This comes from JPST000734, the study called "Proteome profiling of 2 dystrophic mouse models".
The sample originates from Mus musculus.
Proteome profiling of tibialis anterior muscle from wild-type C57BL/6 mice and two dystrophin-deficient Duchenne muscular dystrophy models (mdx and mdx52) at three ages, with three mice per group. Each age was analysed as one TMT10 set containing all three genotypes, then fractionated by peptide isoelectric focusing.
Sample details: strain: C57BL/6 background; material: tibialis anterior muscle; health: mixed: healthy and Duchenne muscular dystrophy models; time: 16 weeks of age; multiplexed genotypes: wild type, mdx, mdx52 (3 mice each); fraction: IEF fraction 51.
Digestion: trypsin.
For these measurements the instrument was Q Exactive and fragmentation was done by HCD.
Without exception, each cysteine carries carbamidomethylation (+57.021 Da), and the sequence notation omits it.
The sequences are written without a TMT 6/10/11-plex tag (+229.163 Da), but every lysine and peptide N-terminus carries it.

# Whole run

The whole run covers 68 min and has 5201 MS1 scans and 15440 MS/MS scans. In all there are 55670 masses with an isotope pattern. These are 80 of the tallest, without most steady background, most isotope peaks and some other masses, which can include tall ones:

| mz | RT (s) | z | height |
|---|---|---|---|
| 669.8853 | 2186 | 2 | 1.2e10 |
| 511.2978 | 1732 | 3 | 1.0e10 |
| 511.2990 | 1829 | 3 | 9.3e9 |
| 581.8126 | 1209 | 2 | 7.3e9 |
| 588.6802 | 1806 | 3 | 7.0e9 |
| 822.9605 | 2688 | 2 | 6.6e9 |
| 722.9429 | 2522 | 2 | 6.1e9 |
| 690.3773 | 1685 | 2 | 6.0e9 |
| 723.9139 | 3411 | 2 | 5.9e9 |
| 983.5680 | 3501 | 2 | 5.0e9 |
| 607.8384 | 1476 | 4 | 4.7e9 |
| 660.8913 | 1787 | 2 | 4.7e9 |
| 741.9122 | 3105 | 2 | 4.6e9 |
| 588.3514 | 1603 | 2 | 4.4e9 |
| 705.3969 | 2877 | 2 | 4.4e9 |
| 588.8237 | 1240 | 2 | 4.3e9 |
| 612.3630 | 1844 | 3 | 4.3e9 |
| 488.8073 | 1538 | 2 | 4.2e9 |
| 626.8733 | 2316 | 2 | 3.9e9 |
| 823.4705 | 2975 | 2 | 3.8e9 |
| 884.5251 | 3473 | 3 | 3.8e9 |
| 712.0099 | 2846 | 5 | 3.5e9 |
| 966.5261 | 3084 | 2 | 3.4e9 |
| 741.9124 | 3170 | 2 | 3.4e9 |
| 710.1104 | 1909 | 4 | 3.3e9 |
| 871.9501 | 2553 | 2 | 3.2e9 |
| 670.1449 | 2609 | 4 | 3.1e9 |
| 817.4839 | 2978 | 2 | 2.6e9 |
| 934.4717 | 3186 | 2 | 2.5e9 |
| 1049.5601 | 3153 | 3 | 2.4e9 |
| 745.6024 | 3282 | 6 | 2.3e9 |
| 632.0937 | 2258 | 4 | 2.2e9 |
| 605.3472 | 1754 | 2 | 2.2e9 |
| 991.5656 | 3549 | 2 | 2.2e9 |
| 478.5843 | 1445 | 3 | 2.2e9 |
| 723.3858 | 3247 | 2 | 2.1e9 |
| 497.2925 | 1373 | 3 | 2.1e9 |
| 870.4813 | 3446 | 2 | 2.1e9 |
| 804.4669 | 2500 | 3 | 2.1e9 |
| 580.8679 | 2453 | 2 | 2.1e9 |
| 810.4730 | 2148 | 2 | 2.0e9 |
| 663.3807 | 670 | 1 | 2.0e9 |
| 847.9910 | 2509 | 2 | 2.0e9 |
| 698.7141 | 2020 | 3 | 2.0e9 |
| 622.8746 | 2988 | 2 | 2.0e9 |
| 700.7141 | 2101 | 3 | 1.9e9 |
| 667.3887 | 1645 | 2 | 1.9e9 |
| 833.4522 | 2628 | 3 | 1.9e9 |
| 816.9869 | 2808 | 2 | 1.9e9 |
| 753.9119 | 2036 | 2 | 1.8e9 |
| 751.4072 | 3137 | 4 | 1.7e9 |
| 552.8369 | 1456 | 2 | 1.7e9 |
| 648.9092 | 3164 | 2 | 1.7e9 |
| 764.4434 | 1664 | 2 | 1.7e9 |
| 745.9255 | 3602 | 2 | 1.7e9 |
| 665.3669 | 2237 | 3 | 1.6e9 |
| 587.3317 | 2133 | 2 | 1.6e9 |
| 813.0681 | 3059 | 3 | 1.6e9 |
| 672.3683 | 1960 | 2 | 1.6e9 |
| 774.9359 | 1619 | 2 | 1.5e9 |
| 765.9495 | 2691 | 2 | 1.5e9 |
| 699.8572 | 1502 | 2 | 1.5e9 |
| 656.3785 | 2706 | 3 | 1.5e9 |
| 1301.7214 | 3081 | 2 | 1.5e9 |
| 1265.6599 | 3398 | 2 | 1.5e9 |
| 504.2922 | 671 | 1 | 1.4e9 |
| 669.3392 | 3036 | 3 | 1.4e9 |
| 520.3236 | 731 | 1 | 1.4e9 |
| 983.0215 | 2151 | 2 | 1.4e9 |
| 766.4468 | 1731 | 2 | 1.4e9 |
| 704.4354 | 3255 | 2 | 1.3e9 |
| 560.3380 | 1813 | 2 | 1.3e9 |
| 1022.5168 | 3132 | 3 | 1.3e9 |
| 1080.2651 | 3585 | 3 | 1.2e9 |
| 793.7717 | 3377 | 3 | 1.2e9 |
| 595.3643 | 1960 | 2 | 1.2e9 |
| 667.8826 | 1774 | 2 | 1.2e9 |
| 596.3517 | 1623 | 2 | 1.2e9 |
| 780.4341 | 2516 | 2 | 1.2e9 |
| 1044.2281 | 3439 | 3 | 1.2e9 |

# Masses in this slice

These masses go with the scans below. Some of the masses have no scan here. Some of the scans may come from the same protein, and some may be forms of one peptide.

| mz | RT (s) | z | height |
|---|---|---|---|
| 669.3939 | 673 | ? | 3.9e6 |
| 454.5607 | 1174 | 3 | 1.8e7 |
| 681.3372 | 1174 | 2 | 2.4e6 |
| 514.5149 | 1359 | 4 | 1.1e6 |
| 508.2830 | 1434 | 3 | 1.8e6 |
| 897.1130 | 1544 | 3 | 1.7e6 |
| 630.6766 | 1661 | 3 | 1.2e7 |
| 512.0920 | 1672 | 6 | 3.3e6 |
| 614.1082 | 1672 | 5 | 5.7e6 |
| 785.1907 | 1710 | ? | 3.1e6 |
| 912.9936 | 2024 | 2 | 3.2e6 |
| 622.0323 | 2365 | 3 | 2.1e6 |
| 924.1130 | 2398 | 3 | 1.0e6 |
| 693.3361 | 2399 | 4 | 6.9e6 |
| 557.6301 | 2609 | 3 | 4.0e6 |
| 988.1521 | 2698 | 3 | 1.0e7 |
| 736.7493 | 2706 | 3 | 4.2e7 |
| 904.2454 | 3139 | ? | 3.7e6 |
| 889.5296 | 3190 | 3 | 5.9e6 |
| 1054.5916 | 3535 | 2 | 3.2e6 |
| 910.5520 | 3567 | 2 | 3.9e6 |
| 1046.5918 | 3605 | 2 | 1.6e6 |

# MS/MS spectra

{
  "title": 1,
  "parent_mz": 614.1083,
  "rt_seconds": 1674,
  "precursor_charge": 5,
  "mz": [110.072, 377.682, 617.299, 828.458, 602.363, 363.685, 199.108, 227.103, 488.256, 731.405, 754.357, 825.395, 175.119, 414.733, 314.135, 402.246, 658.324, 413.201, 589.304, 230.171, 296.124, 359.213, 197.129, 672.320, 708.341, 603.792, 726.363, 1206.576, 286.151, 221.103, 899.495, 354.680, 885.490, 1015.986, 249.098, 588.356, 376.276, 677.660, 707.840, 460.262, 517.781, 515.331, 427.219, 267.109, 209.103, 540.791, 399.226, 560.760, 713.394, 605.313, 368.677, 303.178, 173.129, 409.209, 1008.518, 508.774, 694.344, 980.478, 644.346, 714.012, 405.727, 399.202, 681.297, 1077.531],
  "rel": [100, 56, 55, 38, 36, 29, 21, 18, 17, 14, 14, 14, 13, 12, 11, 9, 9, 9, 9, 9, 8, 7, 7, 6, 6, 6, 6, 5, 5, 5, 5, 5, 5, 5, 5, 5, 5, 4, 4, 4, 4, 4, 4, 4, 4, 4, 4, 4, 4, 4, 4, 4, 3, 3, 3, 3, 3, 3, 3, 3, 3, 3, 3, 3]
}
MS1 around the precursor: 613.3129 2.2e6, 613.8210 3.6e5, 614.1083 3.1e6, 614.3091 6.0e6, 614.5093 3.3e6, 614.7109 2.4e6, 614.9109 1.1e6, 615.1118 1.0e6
Explained peaks: 175.119 [y1], 303.178 [y2], 402.246 [y3], 515.331 [y4], 602.363 [y5], 731.405 [y6], 828.458 [y7], 414.733 [y7^2+], 899.495 [y8], 1008.518 [y17^2+], 359.213 [b1], 488.256 [b2], 617.299 [b3], 754.357 [b4], 377.682 [b4^2+], 825.395 [b5], 413.201 [b5^2+], 1015.986 [b15^2+], 677.660 [b15^3+], 286.151 [y2-NH3], 713.394 [y6-H2O], 405.727 [y7-H2O^2+], 368.677 [b4-H2O^2+], 560.760 [b8-H2O^2+], 460.262 [a2], 589.304 [a3], 726.363 [a4], 199.108 [int. PE-CO], 209.103 [int. HA], 227.103 [int. PE], 249.098 [int. EH-H2O], 267.109 [int. EH], 296.124 [int. PES-H2O], 314.135 [int. PES], 427.219 [int. PESI], 110.072 [immonium H], 230.171 [intact tag]
Proposed sequence: EEEHAPESIVHREEEHAPESIVQR
Confidence: secure
Other possibilities: none
Source protein: a variant or close relative of Cardiomyopathy-associated protein 5 (Cmya5, Q70KF4)

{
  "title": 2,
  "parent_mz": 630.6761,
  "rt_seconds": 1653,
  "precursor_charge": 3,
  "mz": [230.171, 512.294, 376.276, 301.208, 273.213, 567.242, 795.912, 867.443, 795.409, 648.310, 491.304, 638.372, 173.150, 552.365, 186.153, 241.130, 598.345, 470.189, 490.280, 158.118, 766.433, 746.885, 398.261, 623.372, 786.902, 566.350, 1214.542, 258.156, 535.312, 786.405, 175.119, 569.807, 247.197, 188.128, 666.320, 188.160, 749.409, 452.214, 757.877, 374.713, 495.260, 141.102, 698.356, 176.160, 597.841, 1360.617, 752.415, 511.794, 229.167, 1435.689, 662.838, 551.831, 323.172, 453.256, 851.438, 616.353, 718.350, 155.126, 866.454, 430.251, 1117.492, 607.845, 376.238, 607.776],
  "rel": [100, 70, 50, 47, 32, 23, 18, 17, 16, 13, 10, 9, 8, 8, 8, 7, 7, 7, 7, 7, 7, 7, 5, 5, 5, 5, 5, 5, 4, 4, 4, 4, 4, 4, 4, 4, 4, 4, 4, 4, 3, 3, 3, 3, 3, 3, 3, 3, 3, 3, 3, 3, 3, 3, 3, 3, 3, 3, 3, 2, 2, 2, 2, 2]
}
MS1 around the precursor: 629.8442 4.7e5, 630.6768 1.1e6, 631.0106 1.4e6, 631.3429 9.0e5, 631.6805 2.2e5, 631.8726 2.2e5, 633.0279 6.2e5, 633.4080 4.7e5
Explained peaks: 376.276 [y1], 491.304 [y2], 638.372 [y3], 766.433 [y4], 512.294 [y6^2+], 569.807 [y7^2+], 662.838 [y9^2+], 698.356 [y10^2+], 746.885 [y11^2+], 795.409 [y12^2+], 301.208 [b1], 398.261 [b2], 566.350 [b4], 623.372 [b5], 752.415 [b6], 867.443 [b7], 757.877 [b12^2+], 749.409 [y4-NH3], 374.713 [y4-H2O^2+], 453.256 [y5-NH3^2+], 786.405 [y12-H2O^2+], 786.902 [y12-NH3^2+], 273.213 [a1], 258.156 [int. TR], 323.172 [int. PPAG], 452.214 [int. PPAGE], 470.189 [int. PAGED], 567.242 [int. PPAGED], 230.171 [intact tag], 795.912 [y12^2+ isotope]
Proposed sequence: APPAGEDTRQFDK
Confidence: secure
Other possibilities: none
Source protein: Tripartite motif-containing protein 72 (Trim72, Q1XH17)

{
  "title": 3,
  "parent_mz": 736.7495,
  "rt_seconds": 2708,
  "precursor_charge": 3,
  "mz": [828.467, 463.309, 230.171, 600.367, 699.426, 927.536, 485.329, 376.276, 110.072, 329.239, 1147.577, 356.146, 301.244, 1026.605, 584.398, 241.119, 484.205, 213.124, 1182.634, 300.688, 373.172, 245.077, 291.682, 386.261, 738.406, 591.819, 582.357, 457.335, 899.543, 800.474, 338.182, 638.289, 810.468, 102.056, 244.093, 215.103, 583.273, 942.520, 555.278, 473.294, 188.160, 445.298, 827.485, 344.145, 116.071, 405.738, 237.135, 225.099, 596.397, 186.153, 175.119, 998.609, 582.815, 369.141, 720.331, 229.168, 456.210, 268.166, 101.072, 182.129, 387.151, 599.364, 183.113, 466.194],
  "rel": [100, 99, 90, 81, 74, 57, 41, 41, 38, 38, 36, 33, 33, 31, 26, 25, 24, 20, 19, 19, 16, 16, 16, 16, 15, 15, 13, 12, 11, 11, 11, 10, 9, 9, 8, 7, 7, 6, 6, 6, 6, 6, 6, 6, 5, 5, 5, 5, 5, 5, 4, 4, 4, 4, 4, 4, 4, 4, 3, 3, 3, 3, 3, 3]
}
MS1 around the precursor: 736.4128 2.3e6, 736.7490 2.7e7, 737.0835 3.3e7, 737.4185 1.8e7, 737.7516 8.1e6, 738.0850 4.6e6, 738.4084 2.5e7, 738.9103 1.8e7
Explained peaks: 376.276 [y1], 463.309 [y2], 600.367 [y3], 300.688 [y3^2+], 942.520 [y6], 1182.634 [y8], 591.819 [y8^2+], 329.239 [b1], 386.261 [b2], 485.329 [b3], 584.398 [b4], 699.426 [b5], 828.467 [b6], 927.536 [b7], 1026.605 [b8], 445.298 [y2-H2O], 582.357 [y3-H2O], 291.682 [y3-H2O^2+], 405.738 [y5-NH3^2+], 582.815 [y8-H2O^2+], 301.244 [a1], 457.335 [a3], 800.474 [a6], 899.543 [a7], 998.609 [a8], 213.124 [int. PE(me)-CO], 215.103 [int. VD], 225.099 [int. HS], 237.135 [int. VH], 241.119 [int. PE(me)], 244.093 [int. DQ], 245.077 [int. DE], 344.145 [int. VDE], 356.146 [int. PE(me)D], 369.141 [int. E(me)DQ-H2O], 387.151 [int. E(me)DQ], 484.205 [int. PE(me)DQ], 583.273 [int. PE(me)DQV], 720.331 [int. PE(me)DQVH], 101.072 [immonium Q], 102.056 [immonium E], 110.072 [immonium H], 230.171 [intact tag]
Proposed sequence: VGVVDEVVPE(me)DQVHSK
Confidence: probable
Other possibilities: none
Source protein: Enoyl-CoA delta isomerase 1, mitochondrial (Eci1, P42125)

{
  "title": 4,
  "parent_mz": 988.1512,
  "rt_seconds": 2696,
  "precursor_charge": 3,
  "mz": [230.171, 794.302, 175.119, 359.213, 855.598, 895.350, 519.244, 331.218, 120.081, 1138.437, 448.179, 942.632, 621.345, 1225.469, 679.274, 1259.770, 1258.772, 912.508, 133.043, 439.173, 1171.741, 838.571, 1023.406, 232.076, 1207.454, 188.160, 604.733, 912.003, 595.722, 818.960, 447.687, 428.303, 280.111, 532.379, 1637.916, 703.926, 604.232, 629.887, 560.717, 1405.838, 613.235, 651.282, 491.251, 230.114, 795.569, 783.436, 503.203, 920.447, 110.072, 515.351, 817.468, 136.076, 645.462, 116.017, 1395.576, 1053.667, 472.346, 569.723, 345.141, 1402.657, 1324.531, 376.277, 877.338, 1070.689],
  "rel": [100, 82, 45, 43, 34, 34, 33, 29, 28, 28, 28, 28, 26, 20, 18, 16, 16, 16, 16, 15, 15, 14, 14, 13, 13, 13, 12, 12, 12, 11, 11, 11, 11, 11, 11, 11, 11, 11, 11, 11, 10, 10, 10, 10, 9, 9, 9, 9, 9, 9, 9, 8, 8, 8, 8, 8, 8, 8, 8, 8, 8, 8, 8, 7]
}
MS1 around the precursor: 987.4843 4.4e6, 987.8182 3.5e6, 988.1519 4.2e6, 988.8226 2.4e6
Explained peaks: 175.119 [y1], 532.379 [y2], 645.462 [y3], 855.598 [y5], 428.303 [y5^2+], 942.632 [y6], 1070.689 [y7], 1171.741 [y8], 1258.772 [y9], 629.887 [y9^2+], 1405.838 [y10], 783.436 [y11^2+], 818.960 [y12^2+], 912.003 [y14^2+], 359.213 [b1], 519.244 [b2], 679.274 [b3], 794.302 [b4], 895.350 [b5], 1023.406 [b6], 1138.437 [b7], 1225.469 [b8], 1324.531 [b9], 1395.576 [b10], 515.351 [y2-NH3], 838.571 [y5-NH3], 1053.667 [y7-NH3], 877.338 [b5-H2O], 1207.454 [b8-H2O], 331.218 [a1], 491.251 [a2], 651.282 [a3], 230.114 [int. TQ], 232.076 [int. AC], 345.141 [int. DTQ], 120.081 [immonium F], 133.043 [immonium C(cam)], 230.171 [intact tag], 912.508 [y14^2+ isotope], 1259.770 [y9 isotope]
Proposed sequence: ECCDTQDSVACFSTQSPLLKR at M+2
Confidence: secure
Other possibilities: none
Source protein: Vitamin D-binding protein (Gc, P21614)

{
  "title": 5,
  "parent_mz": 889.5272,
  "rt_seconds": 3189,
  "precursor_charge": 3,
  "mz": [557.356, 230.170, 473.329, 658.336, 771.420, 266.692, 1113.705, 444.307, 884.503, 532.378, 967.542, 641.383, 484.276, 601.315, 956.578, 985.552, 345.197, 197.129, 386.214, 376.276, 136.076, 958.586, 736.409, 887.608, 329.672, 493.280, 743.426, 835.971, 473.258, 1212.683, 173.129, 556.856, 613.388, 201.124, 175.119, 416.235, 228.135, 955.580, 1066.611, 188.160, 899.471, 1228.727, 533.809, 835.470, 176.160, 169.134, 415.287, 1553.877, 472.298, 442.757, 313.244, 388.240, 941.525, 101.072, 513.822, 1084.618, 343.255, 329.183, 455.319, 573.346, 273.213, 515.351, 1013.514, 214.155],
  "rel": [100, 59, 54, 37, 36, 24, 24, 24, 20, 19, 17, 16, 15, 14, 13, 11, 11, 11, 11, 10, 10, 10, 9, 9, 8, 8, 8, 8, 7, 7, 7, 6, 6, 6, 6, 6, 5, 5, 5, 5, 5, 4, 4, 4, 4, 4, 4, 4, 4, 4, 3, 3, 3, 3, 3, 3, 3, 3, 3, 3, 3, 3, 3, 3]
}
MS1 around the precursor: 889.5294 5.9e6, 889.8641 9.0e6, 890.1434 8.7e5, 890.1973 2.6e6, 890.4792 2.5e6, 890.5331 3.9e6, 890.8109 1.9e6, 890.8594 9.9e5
Explained peaks: 376.276 [y1], 473.329 [y2], 887.608 [y4], 444.307 [y4^2+], 1113.705 [y6], 557.356 [y6^2+], 1228.727 [y7], 345.197 [b1], 416.235 [b2], 473.258 [b3], 601.315 [b4], 658.336 [b5], 771.420 [b6], 884.503 [b7], 985.552 [b8], 1084.618 [b9], 1212.683 [b10], 1553.877 [b13], 455.319 [y2-H2O], 967.542 [b8-H2O], 1066.611 [b9-H2O], 388.240 [a2], 743.426 [a6], 173.129 [int. TV-CO], 201.124 [int. TV], 228.135 [int. VQ], 329.183 [int. TVQ], 415.287 [int. GK], 641.383 [int. PEGK], 101.072 [immonium Q], 230.170 [intact tag]
Proposed sequence: DAGQGLLTVQILDPEGKPK
Confidence: secure
Other possibilities: none
Source protein: Filamin-C (Flnc, Q8VHX6)

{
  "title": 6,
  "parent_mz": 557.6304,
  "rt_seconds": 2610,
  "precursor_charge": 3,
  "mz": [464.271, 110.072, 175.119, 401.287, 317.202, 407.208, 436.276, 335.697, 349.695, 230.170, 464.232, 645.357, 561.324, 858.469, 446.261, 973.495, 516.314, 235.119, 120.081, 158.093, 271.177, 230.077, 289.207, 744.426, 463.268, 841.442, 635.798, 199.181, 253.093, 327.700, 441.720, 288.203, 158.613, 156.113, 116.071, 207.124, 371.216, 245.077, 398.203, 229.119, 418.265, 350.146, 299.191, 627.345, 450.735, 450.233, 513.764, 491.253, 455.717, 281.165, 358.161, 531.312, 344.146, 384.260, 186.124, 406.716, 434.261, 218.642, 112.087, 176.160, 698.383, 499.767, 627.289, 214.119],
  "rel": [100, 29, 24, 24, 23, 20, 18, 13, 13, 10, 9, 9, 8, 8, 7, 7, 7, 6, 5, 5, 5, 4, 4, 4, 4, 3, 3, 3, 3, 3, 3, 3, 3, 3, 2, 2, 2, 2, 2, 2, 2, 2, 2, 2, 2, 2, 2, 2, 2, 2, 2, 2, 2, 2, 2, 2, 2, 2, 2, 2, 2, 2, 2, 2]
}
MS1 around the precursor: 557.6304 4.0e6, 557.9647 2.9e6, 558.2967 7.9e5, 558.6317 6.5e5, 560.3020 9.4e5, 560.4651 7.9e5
Explained peaks: 175.119 [y1], 288.203 [y2], 401.287 [y3], 516.314 [y4], 645.357 [y5], 744.426 [y6], 858.469 [y7], 973.495 [y8], 317.202 [b1], 464.271 [b2], 561.324 [b3], 698.383 [b4], 349.695 [b4^2+], 407.208 [b5^2+], 464.232 [b6^2+], 513.764 [b7^2+], 635.798 [b9^2+], 158.093 [y1-NH3], 271.177 [y2-NH3], 384.260 [y3-NH3], 627.345 [y5-H2O], 841.442 [y7-NH3], 446.261 [b2-H2O], 398.203 [b5-H2O^2+], 455.717 [b6-NH3^2+], 627.289 [b9-NH3^2+], 289.207 [a1], 436.276 [a2], 186.124 [int. NV-CO], 207.124 [int. PH-CO], 214.119 [int. NV], 229.119 [int. VE], 230.077 [int. DN], 235.119 [int. PH], 245.077 [int. ED], 253.093 [int. HD], 344.146 [int. VED], 350.146 [int. PHD], 358.161 [int. EDL], 110.072 [immonium H], 112.087 [immonium R-NH3], 120.081 [immonium F], 230.170 [intact tag]
Proposed sequence: SFPHDNVEDLIR
Confidence: secure
Other possibilities: none
Source protein: Ankyrin repeat and SOCS box protein 8 (Asb8, Q91ZT9)

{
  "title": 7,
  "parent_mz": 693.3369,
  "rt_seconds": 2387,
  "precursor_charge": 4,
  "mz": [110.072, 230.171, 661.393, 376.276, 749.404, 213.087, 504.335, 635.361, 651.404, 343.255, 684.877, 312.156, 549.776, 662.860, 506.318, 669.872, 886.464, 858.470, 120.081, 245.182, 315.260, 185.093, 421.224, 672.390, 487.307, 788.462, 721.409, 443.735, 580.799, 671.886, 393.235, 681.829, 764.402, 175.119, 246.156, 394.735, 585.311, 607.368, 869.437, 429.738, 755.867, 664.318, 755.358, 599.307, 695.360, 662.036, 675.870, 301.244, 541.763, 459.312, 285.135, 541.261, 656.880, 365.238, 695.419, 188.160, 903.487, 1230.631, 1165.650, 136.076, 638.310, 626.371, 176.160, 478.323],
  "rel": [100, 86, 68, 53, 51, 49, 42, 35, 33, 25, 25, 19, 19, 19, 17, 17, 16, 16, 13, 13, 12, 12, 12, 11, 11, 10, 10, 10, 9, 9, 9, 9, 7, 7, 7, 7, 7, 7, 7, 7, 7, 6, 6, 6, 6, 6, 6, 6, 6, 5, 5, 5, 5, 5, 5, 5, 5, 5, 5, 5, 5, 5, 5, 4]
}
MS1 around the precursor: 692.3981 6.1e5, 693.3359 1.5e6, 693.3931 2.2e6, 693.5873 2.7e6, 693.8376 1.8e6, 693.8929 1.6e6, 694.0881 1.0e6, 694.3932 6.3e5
Explained peaks: 376.276 [y1], 504.335 [y2], 651.404 [y3], 788.462 [y4], 394.735 [y4^2+], 903.487 [y5], 343.255 [b1], 506.318 [b2], 635.361 [b3], 749.404 [b4], 886.464 [b5], 443.735 [b5^2+], 549.776 [b7^2+], 599.307 [b8^2+], 487.307 [y2-NH3], 869.437 [b5-NH3], 541.261 [b7-NH3^2+], 315.260 [a1], 478.323 [a2], 607.368 [a3], 721.409 [a4], 858.470 [a5], 185.093 [int. PD-CO], 213.087 [int. PD], 285.135 [int. HF], 312.156 [int. PDV], 110.072 [immonium H], 120.081 [immonium F], 136.076 [immonium Y], 230.171 [intact tag], 541.763 [b7-NH3^2+ isotope]
Proposed sequence: IYENHPDVFSDSSM(ox)DHFQK
Confidence: secure
Other possibilities: none
Source protein: Myozenin-1 (Myoz1, Q9JK37)

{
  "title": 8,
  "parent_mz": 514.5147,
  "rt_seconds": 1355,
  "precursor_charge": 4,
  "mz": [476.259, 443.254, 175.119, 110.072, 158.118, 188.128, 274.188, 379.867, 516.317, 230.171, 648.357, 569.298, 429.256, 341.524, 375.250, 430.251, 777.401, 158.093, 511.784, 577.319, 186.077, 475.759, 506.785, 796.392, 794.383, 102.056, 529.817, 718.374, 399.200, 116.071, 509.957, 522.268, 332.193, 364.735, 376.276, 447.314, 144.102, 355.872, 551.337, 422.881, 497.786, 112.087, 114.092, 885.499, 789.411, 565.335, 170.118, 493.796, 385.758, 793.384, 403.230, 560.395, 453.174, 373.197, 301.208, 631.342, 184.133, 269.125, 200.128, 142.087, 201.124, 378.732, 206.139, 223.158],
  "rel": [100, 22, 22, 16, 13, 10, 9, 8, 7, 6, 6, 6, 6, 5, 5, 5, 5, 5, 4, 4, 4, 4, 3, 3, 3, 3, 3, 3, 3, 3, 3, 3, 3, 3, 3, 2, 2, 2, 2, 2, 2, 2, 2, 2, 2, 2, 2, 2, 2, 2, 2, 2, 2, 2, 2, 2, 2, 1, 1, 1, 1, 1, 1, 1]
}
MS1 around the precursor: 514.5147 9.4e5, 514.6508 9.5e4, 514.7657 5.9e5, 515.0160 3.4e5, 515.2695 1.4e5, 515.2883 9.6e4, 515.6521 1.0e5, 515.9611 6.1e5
Explained peaks: 175.119 [y1], 274.188 [y2], 403.230 [y3], 516.317 [y4], 631.342 [y5], 718.374 [y6], 789.411 [y7], 378.732 [b5^2+], 885.499 [b6], 443.254 [b6^2+], 511.784 [b7^2+], 341.524 [b7^3+], 569.298 [b8^2+], 379.867 [b8^3+], 422.881 [b9^3+], 158.093 [y1-NH3], 453.174 [int. HDEA], 102.056 [immonium E], 110.072 [immonium H], 112.087 [immonium R-NH3], 230.171 [intact tag]
Proposed sequence: RSPSVEHDEASDLEVR
Confidence: secure
Other possibilities: none
Source protein: Smoothelin-like protein 2 (Smtnl2, Q8CI12)

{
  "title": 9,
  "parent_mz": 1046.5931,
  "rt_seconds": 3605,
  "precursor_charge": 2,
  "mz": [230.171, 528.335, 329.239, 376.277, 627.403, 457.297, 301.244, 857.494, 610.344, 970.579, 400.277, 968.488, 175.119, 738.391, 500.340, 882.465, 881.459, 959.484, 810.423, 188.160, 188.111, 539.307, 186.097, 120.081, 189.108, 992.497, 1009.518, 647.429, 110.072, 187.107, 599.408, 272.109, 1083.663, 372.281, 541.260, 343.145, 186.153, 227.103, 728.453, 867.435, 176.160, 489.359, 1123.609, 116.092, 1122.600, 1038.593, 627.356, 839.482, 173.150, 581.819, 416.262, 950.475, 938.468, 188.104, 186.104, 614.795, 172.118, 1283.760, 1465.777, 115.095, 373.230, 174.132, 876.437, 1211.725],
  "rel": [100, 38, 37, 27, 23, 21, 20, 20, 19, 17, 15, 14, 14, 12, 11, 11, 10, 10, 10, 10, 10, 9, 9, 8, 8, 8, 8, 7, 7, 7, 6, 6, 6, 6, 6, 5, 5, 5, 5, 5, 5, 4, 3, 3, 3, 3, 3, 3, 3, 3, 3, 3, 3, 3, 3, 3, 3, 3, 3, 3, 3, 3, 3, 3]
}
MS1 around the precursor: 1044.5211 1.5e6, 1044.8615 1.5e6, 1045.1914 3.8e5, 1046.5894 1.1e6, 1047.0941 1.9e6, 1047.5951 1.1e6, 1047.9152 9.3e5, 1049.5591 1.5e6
Explained peaks: 376.277 [y1], 539.307 [y2], 610.344 [y3], 810.423 [y5], 881.459 [y6], 1009.518 [y7], 1122.600 [y8], 1465.777 [y11], 329.239 [b1], 400.277 [b2], 457.297 [b3], 528.335 [b4], 627.403 [b5], 728.453 [b6], 857.494 [b7], 970.579 [b8], 1083.663 [b9], 1211.725 [b10], 992.497 [y7-NH3], 839.482 [b7-H2O], 301.244 [a1], 372.281 [a2], 500.340 [a4], 599.408 [a5], 230.171 [intact tag], 882.465 [y6 isotope], 1123.609 [y8 isotope]
Proposed sequence: VAGAVTELIQAAEAM(diox)K
Confidence: probable
Other possibilities: none
Source protein: Talin-2 (Tln2, Q71LX4)

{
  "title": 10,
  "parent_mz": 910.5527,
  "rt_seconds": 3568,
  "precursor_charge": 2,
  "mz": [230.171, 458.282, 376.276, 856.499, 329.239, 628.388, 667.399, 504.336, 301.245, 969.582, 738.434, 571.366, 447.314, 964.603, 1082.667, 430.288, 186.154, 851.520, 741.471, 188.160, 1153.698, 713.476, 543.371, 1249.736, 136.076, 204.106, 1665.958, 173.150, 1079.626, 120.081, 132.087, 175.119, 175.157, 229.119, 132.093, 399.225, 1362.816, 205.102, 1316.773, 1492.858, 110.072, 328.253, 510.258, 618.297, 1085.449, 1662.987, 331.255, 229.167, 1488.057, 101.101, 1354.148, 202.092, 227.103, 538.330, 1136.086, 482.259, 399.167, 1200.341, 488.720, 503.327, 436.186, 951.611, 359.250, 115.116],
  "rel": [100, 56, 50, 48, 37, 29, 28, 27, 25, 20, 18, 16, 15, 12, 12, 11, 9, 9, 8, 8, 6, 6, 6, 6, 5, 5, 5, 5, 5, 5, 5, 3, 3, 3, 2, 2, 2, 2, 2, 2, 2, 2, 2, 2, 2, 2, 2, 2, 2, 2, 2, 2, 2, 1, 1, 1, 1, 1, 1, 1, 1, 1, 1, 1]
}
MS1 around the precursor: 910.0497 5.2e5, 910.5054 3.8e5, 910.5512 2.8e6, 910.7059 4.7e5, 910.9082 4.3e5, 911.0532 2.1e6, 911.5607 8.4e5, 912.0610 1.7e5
Explained peaks: 376.276 [y1], 447.314 [y2], 504.336 [y3], 667.399 [y4], 738.434 [y5], 851.520 [y6], 964.603 [y7], 1079.626 [y8], 1249.736 [y10], 1362.816 [y11], 329.239 [b1], 458.282 [b2], 571.366 [b3], 628.388 [b4], 741.471 [b5], 856.499 [b6], 969.582 [b7], 1082.667 [b8], 1153.698 [b9], 1316.773 [b10], 359.250 [y1-NH3], 301.245 [a1], 430.288 [a2], 543.371 [a3], 713.476 [a5], 229.119 [int. ID], 399.225 [int. LGID], 136.076 [immonium Y], 230.171 [intact tag]
Proposed sequence: VELGIDLLAYGAK
Confidence: secure
Other possibilities: none
Source protein: Myozenin-1 (Myoz1, Q9JK37)

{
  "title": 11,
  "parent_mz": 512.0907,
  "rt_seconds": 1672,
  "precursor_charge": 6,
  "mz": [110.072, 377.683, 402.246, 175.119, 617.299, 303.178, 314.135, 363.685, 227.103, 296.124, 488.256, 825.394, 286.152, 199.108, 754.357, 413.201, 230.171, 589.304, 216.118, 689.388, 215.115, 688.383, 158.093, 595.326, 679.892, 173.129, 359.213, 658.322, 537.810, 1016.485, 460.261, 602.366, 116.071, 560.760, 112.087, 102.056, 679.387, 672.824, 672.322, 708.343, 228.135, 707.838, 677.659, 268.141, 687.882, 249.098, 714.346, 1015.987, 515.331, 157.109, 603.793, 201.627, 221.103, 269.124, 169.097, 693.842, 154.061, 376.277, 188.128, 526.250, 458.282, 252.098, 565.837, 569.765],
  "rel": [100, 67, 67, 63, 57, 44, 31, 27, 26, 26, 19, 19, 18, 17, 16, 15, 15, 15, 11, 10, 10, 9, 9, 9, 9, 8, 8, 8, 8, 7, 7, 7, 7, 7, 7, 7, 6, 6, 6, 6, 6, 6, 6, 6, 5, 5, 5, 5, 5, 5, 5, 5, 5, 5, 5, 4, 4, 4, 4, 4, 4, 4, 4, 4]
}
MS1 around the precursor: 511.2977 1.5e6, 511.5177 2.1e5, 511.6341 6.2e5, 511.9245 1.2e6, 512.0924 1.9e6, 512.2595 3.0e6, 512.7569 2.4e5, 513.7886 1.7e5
Explained peaks: 175.119 [y1], 303.178 [y2], 402.246 [y3], 201.627 [y3^2+], 515.331 [y4], 602.366 [y5], 359.213 [b1], 488.256 [b2], 617.299 [b3], 754.357 [b4], 377.683 [b4^2+], 825.394 [b5], 413.201 [b5^2+], 526.250 [b7^2+], 569.765 [b8^2+], 1015.987 [b15^2+], 677.659 [b15^3+], 157.109 [y1-H2O], 158.093 [y1-NH3], 286.152 [y2-NH3], 560.760 [b8-H2O^2+], 460.261 [a2], 589.304 [a3], 169.097 [int. AP], 199.108 [int. PE-CO], 227.103 [int. PE], 228.135 [int. VQ], 296.124 [int. PES-H2O], 314.135 [int. PES], 102.056 [immonium E], 110.072 [immonium H], 112.087 [immonium R-NH3], 230.171 [intact tag], 1016.485 [b15^2+ isotope]
Proposed sequence: EEEHAPESIVHREEEHAPESIVQR at M+1
Confidence: secure
Other possibilities: none
Source protein: a variant or close relative of Cardiomyopathy-associated protein 5 (Cmya5, Q70KF4)

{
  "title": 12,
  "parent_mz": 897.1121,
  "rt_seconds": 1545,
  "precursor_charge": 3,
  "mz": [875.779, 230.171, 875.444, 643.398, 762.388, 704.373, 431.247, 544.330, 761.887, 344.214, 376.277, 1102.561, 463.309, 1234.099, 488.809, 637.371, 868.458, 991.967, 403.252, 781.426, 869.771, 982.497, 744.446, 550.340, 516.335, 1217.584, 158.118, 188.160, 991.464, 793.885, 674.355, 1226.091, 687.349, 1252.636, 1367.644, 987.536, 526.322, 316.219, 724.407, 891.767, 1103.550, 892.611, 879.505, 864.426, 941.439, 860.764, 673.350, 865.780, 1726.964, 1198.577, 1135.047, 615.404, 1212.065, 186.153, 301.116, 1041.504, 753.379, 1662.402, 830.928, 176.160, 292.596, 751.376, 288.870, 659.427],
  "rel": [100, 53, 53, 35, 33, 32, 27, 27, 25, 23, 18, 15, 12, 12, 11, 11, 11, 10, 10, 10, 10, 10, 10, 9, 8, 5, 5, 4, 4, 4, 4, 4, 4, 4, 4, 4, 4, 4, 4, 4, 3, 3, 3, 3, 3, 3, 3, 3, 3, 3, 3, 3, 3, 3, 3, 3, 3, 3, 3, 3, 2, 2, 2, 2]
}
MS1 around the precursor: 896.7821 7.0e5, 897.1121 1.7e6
Explained peaks: 376.277 [y1], 463.309 [y2], 550.340 [y3], 637.371 [y4], 724.407 [y5], 781.426 [y6], 868.458 [y7], 982.497 [y8], 793.885 [y13^2+], 344.214 [b1], 431.247 [b2], 544.330 [b3], 643.398 [b4], 744.446 [b5], 987.536 [b8], 1102.561 [b9], 1217.584 [b10], 687.349 [b11^2+], 761.887 [y13-CH4SO^2+], 526.322 [b3-H2O], 316.219 [a1], 403.252 [a2], 516.335 [a3], 615.404 [a4], 875.444 [p-CH4SO^3+], 230.171 [intact tag], 762.388 [y13-CH4SO^2+ isotope], 875.779 [p-CH4SO^3+ isotope]
Proposed sequence: NSLVTGGEDDRM(ox)SVNSGSSSSK at M+1
Confidence: secure
Other possibilities: none
Source protein: Cohesin subunit SA-1 (Stag1, Q9D3E6)

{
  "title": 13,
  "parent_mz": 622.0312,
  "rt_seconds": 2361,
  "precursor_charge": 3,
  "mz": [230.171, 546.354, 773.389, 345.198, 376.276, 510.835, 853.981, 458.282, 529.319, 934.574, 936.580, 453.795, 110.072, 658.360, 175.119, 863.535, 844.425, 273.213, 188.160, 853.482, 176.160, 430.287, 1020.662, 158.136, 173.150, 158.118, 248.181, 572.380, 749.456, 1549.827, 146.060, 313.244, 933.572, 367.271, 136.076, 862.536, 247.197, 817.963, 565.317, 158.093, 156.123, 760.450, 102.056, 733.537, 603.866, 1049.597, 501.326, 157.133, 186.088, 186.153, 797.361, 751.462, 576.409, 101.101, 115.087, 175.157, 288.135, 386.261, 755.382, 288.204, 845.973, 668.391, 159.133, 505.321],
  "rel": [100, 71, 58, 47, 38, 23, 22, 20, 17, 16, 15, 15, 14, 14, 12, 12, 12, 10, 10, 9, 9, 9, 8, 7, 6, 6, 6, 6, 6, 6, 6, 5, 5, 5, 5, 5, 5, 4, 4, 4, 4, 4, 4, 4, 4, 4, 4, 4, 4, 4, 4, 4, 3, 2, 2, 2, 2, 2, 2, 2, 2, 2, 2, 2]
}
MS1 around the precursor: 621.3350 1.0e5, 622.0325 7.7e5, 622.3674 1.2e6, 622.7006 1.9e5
Explained peaks: 376.276 [y1], 733.537 [y2], 367.271 [y2^2+], 1020.662 [y4], 510.835 [y4^2+], 546.354 [y5^2+], 603.866 [y6^2+], 668.391 [y7^2+], 760.450 [y9^2+], 345.198 [b1], 458.282 [b2], 529.319 [b3], 658.360 [b4], 773.389 [b5], 844.425 [b6], 453.795 [y3-NH3^2+], 755.382 [b5-H2O], 430.287 [a2], 501.326 [a3], 288.135 [int. PW(kyn)], 102.056 [immonium E], 230.171 [intact tag]
Proposed sequence: DLAEDAPW(kyn)KK
Confidence: probable
Other possibilities: none
Source protein: Filamin-C (Flnc, Q8VHX6) (or a close relative)

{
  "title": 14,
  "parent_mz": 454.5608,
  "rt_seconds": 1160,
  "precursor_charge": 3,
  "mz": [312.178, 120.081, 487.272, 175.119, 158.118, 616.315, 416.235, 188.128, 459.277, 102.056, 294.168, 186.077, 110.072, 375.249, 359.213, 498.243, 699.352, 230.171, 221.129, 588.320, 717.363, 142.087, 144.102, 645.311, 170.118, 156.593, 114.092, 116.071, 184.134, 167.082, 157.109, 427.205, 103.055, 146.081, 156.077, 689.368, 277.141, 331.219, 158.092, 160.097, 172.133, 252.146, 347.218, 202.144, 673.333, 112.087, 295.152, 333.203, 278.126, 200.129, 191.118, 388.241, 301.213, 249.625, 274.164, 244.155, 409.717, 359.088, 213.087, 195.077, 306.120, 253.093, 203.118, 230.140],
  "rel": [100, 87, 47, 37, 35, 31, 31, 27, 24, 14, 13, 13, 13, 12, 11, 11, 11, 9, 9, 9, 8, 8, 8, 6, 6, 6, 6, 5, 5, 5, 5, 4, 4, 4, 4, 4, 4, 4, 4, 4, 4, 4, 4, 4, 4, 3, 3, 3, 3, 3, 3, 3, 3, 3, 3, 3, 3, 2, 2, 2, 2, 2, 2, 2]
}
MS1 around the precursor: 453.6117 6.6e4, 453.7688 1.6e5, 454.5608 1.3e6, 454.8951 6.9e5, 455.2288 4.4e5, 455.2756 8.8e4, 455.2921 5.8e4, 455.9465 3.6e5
Explained peaks: 175.119 [y1], 312.178 [y2], 156.593 [y2^2+], 427.205 [y3], 498.243 [y4], 249.625 [y4^2+], 645.311 [y5], 359.213 [b1], 416.235 [b2], 487.272 [b3], 616.315 [b4], 717.363 [b5], 157.109 [y1-H2O], 158.092 [y1-NH3], 294.168 [y2-H2O], 295.152 [y2-NH3], 699.352 [b5-H2O], 331.219 [a1], 388.241 [a2], 459.277 [a3], 588.320 [a4], 689.368 [a5], 253.093 [int. DH], 102.056 [immonium E], 110.072 [immonium H], 112.087 [immonium R-NH3], 120.081 [immonium F], 230.171 [intact tag]
Proposed sequence: EGAETFADHR
Confidence: secure
Other possibilities: none
Source protein: Talin-1 (Tln1, P26039)

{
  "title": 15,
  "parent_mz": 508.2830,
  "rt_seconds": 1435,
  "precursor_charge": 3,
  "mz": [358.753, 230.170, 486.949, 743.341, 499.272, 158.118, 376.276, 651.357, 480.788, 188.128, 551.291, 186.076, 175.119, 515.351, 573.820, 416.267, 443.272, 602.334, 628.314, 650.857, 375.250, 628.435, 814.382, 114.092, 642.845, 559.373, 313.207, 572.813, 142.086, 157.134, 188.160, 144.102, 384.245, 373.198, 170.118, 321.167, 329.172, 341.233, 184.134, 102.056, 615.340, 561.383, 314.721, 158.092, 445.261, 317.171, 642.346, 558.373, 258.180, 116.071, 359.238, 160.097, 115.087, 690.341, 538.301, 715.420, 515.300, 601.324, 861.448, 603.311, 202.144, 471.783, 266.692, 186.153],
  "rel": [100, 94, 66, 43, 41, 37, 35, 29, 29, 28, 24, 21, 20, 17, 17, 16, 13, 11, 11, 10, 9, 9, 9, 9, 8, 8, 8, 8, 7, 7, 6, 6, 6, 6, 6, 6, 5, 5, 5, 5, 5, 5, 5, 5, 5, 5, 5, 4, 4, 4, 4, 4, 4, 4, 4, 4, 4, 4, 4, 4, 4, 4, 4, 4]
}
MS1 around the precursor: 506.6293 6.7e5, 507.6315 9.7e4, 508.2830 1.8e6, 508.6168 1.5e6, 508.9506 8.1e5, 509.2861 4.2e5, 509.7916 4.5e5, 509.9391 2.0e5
Explained peaks: 376.276 [y1], 266.692 [y2^2+], 358.753 [y4^2+], 416.267 [y5^2+], 480.788 [y6^2+], 538.301 [y7^2+], 573.820 [y8^2+], 515.351 [y2-NH3], 258.180 [y2-NH3^2+], 628.435 [y3-NH3], 314.721 [y3-NH3^2+], 471.783 [y6-H2O^2+], 384.245 [b2-CH4SO], 499.272 [b3-CH4SO], 628.314 [b4-CH4SO], 743.341 [b5-CH4SO], 814.382 [b6-CH4SO], 486.949 [p-CH4SO^3+], 341.233 [int. ALR], 102.056 [immonium E], 230.170 [intact tag]
Proposed sequence: M(ox)ADEDALRK
Confidence: secure
Other possibilities: none
Source protein: E3 ubiquitin-protein ligase BRE1A (Rnf20, Q5DTM8)

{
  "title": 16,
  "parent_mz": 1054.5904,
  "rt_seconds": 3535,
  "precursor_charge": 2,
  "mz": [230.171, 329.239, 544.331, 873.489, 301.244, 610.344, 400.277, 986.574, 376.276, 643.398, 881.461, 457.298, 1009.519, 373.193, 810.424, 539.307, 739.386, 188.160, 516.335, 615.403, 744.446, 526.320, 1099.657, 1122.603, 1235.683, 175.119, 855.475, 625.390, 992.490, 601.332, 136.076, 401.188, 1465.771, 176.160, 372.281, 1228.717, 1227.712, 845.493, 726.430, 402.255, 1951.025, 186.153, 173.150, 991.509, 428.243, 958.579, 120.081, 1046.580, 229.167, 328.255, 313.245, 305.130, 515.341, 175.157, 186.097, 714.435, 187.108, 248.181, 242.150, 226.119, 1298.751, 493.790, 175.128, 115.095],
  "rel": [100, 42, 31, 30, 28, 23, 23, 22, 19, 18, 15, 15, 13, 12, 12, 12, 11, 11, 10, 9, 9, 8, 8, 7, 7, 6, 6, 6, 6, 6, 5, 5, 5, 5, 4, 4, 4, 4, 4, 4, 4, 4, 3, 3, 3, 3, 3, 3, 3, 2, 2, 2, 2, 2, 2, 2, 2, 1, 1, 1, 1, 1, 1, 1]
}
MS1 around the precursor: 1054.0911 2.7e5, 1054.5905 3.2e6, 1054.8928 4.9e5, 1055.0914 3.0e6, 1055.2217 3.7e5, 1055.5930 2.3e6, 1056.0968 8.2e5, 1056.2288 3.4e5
Explained peaks: 376.276 [y1], 539.307 [y2], 610.344 [y3], 739.386 [y4], 810.424 [y5], 881.461 [y6], 1009.519 [y7], 1122.603 [y8], 1235.683 [y9], 1465.771 [y11], 329.239 [b1], 400.277 [b2], 457.298 [b3], 544.331 [b4], 643.398 [b5], 744.446 [b6], 873.489 [b7], 986.574 [b8], 1099.657 [b9], 1227.712 [b10], 1298.751 [b11], 991.509 [y7-H2O], 992.490 [y7-NH3], 526.320 [b4-H2O], 625.390 [b5-H2O], 726.430 [b6-H2O], 855.475 [b7-H2O], 301.244 [a1], 372.281 [a2], 516.335 [a4], 615.403 [a5], 845.493 [a7], 958.579 [a8], 187.108 [int. SV], 242.150 [int. IQ], 230.171 [intact tag], 1228.717 [b10 isotope]
Proposed sequence: VAGSVTELIQAAEAM(diox)K
Confidence: probable
Other possibilities: none
Source protein: Talin-1 (Tln1, P26039)

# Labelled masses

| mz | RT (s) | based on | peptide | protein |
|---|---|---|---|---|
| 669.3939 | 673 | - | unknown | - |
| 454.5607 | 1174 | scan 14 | EGAETFADHR | Tln1 |
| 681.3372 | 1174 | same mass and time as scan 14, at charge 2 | EGAETFADHR | Tln1 |
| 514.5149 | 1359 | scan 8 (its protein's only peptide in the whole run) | RSPSVEHDEASDLEVR | Smtnl2 (rests on one peptide) |
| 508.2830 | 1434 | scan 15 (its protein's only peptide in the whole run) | M(ox)ADEDALRK | Rnf20 (rests on one peptide) |
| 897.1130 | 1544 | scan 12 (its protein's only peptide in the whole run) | NSLVTGGEDDRM(ox)SVNSGSSSSK at M+1 | Stag1 (rests on one peptide) |
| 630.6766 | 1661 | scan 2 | APPAGEDTRQFDK | Trim72 |
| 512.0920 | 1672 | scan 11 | EEEHAPESIVHREEEHAPESIVQR at M+1 | a variant or close relative of Cmya5 |
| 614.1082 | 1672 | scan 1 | EEEHAPESIVHREEEHAPESIVQR | a variant or close relative of Cmya5 |
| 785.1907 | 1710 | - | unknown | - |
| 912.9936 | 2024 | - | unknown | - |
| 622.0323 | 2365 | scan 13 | DLAEDAPW(kyn)KK | Flnc (or a close relative) |
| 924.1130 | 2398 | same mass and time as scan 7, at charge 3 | IYENHPDVFSDSSM(ox)DHFQK | Myoz1 |
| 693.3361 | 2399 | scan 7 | IYENHPDVFSDSSM(ox)DHFQK | Myoz1 |
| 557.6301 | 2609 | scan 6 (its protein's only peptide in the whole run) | SFPHDNVEDLIR | Asb8 (rests on one peptide) |
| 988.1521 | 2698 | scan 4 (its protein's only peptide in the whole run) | ECCDTQDSVACFSTQSPLLKR at M+2 | Gc (rests on one peptide) |
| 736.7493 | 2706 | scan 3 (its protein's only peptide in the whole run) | VGVVDEVVPE(me)DQVHSK | Eci1 (rests on one peptide) |
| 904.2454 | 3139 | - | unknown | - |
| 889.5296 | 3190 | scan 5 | DAGQGLLTVQILDPEGKPK | Flnc |
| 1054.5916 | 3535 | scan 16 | VAGSVTELIQAAEAM(diox)K | Tln1 |
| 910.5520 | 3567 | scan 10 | VELGIDLLAYGAK | Myoz1 |
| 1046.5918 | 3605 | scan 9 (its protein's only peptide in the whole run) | VAGAVTELIQAAEAM(diox)K | Tln2 (rests on one peptide) |

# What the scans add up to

- Scans 5 and 13: 2 peptides of Filamin-C (Flnc, Q8VHX6). These scans cover residues 28-37 and 1569-1587 of its 2726 residues. 1 of the peptides could also come from a close relative.
- Scans 7 and 10: 2 peptides of Myozenin-1 (Myoz1, Q9JK37). These scans cover residues 71-89 and 197-209 of its 296 residues.
- Scans 14 and 16: 2 peptides of Talin-1 (Tln1, P26039). These scans cover residues 2007-2016 and 2276-2291 of its 2541 residues.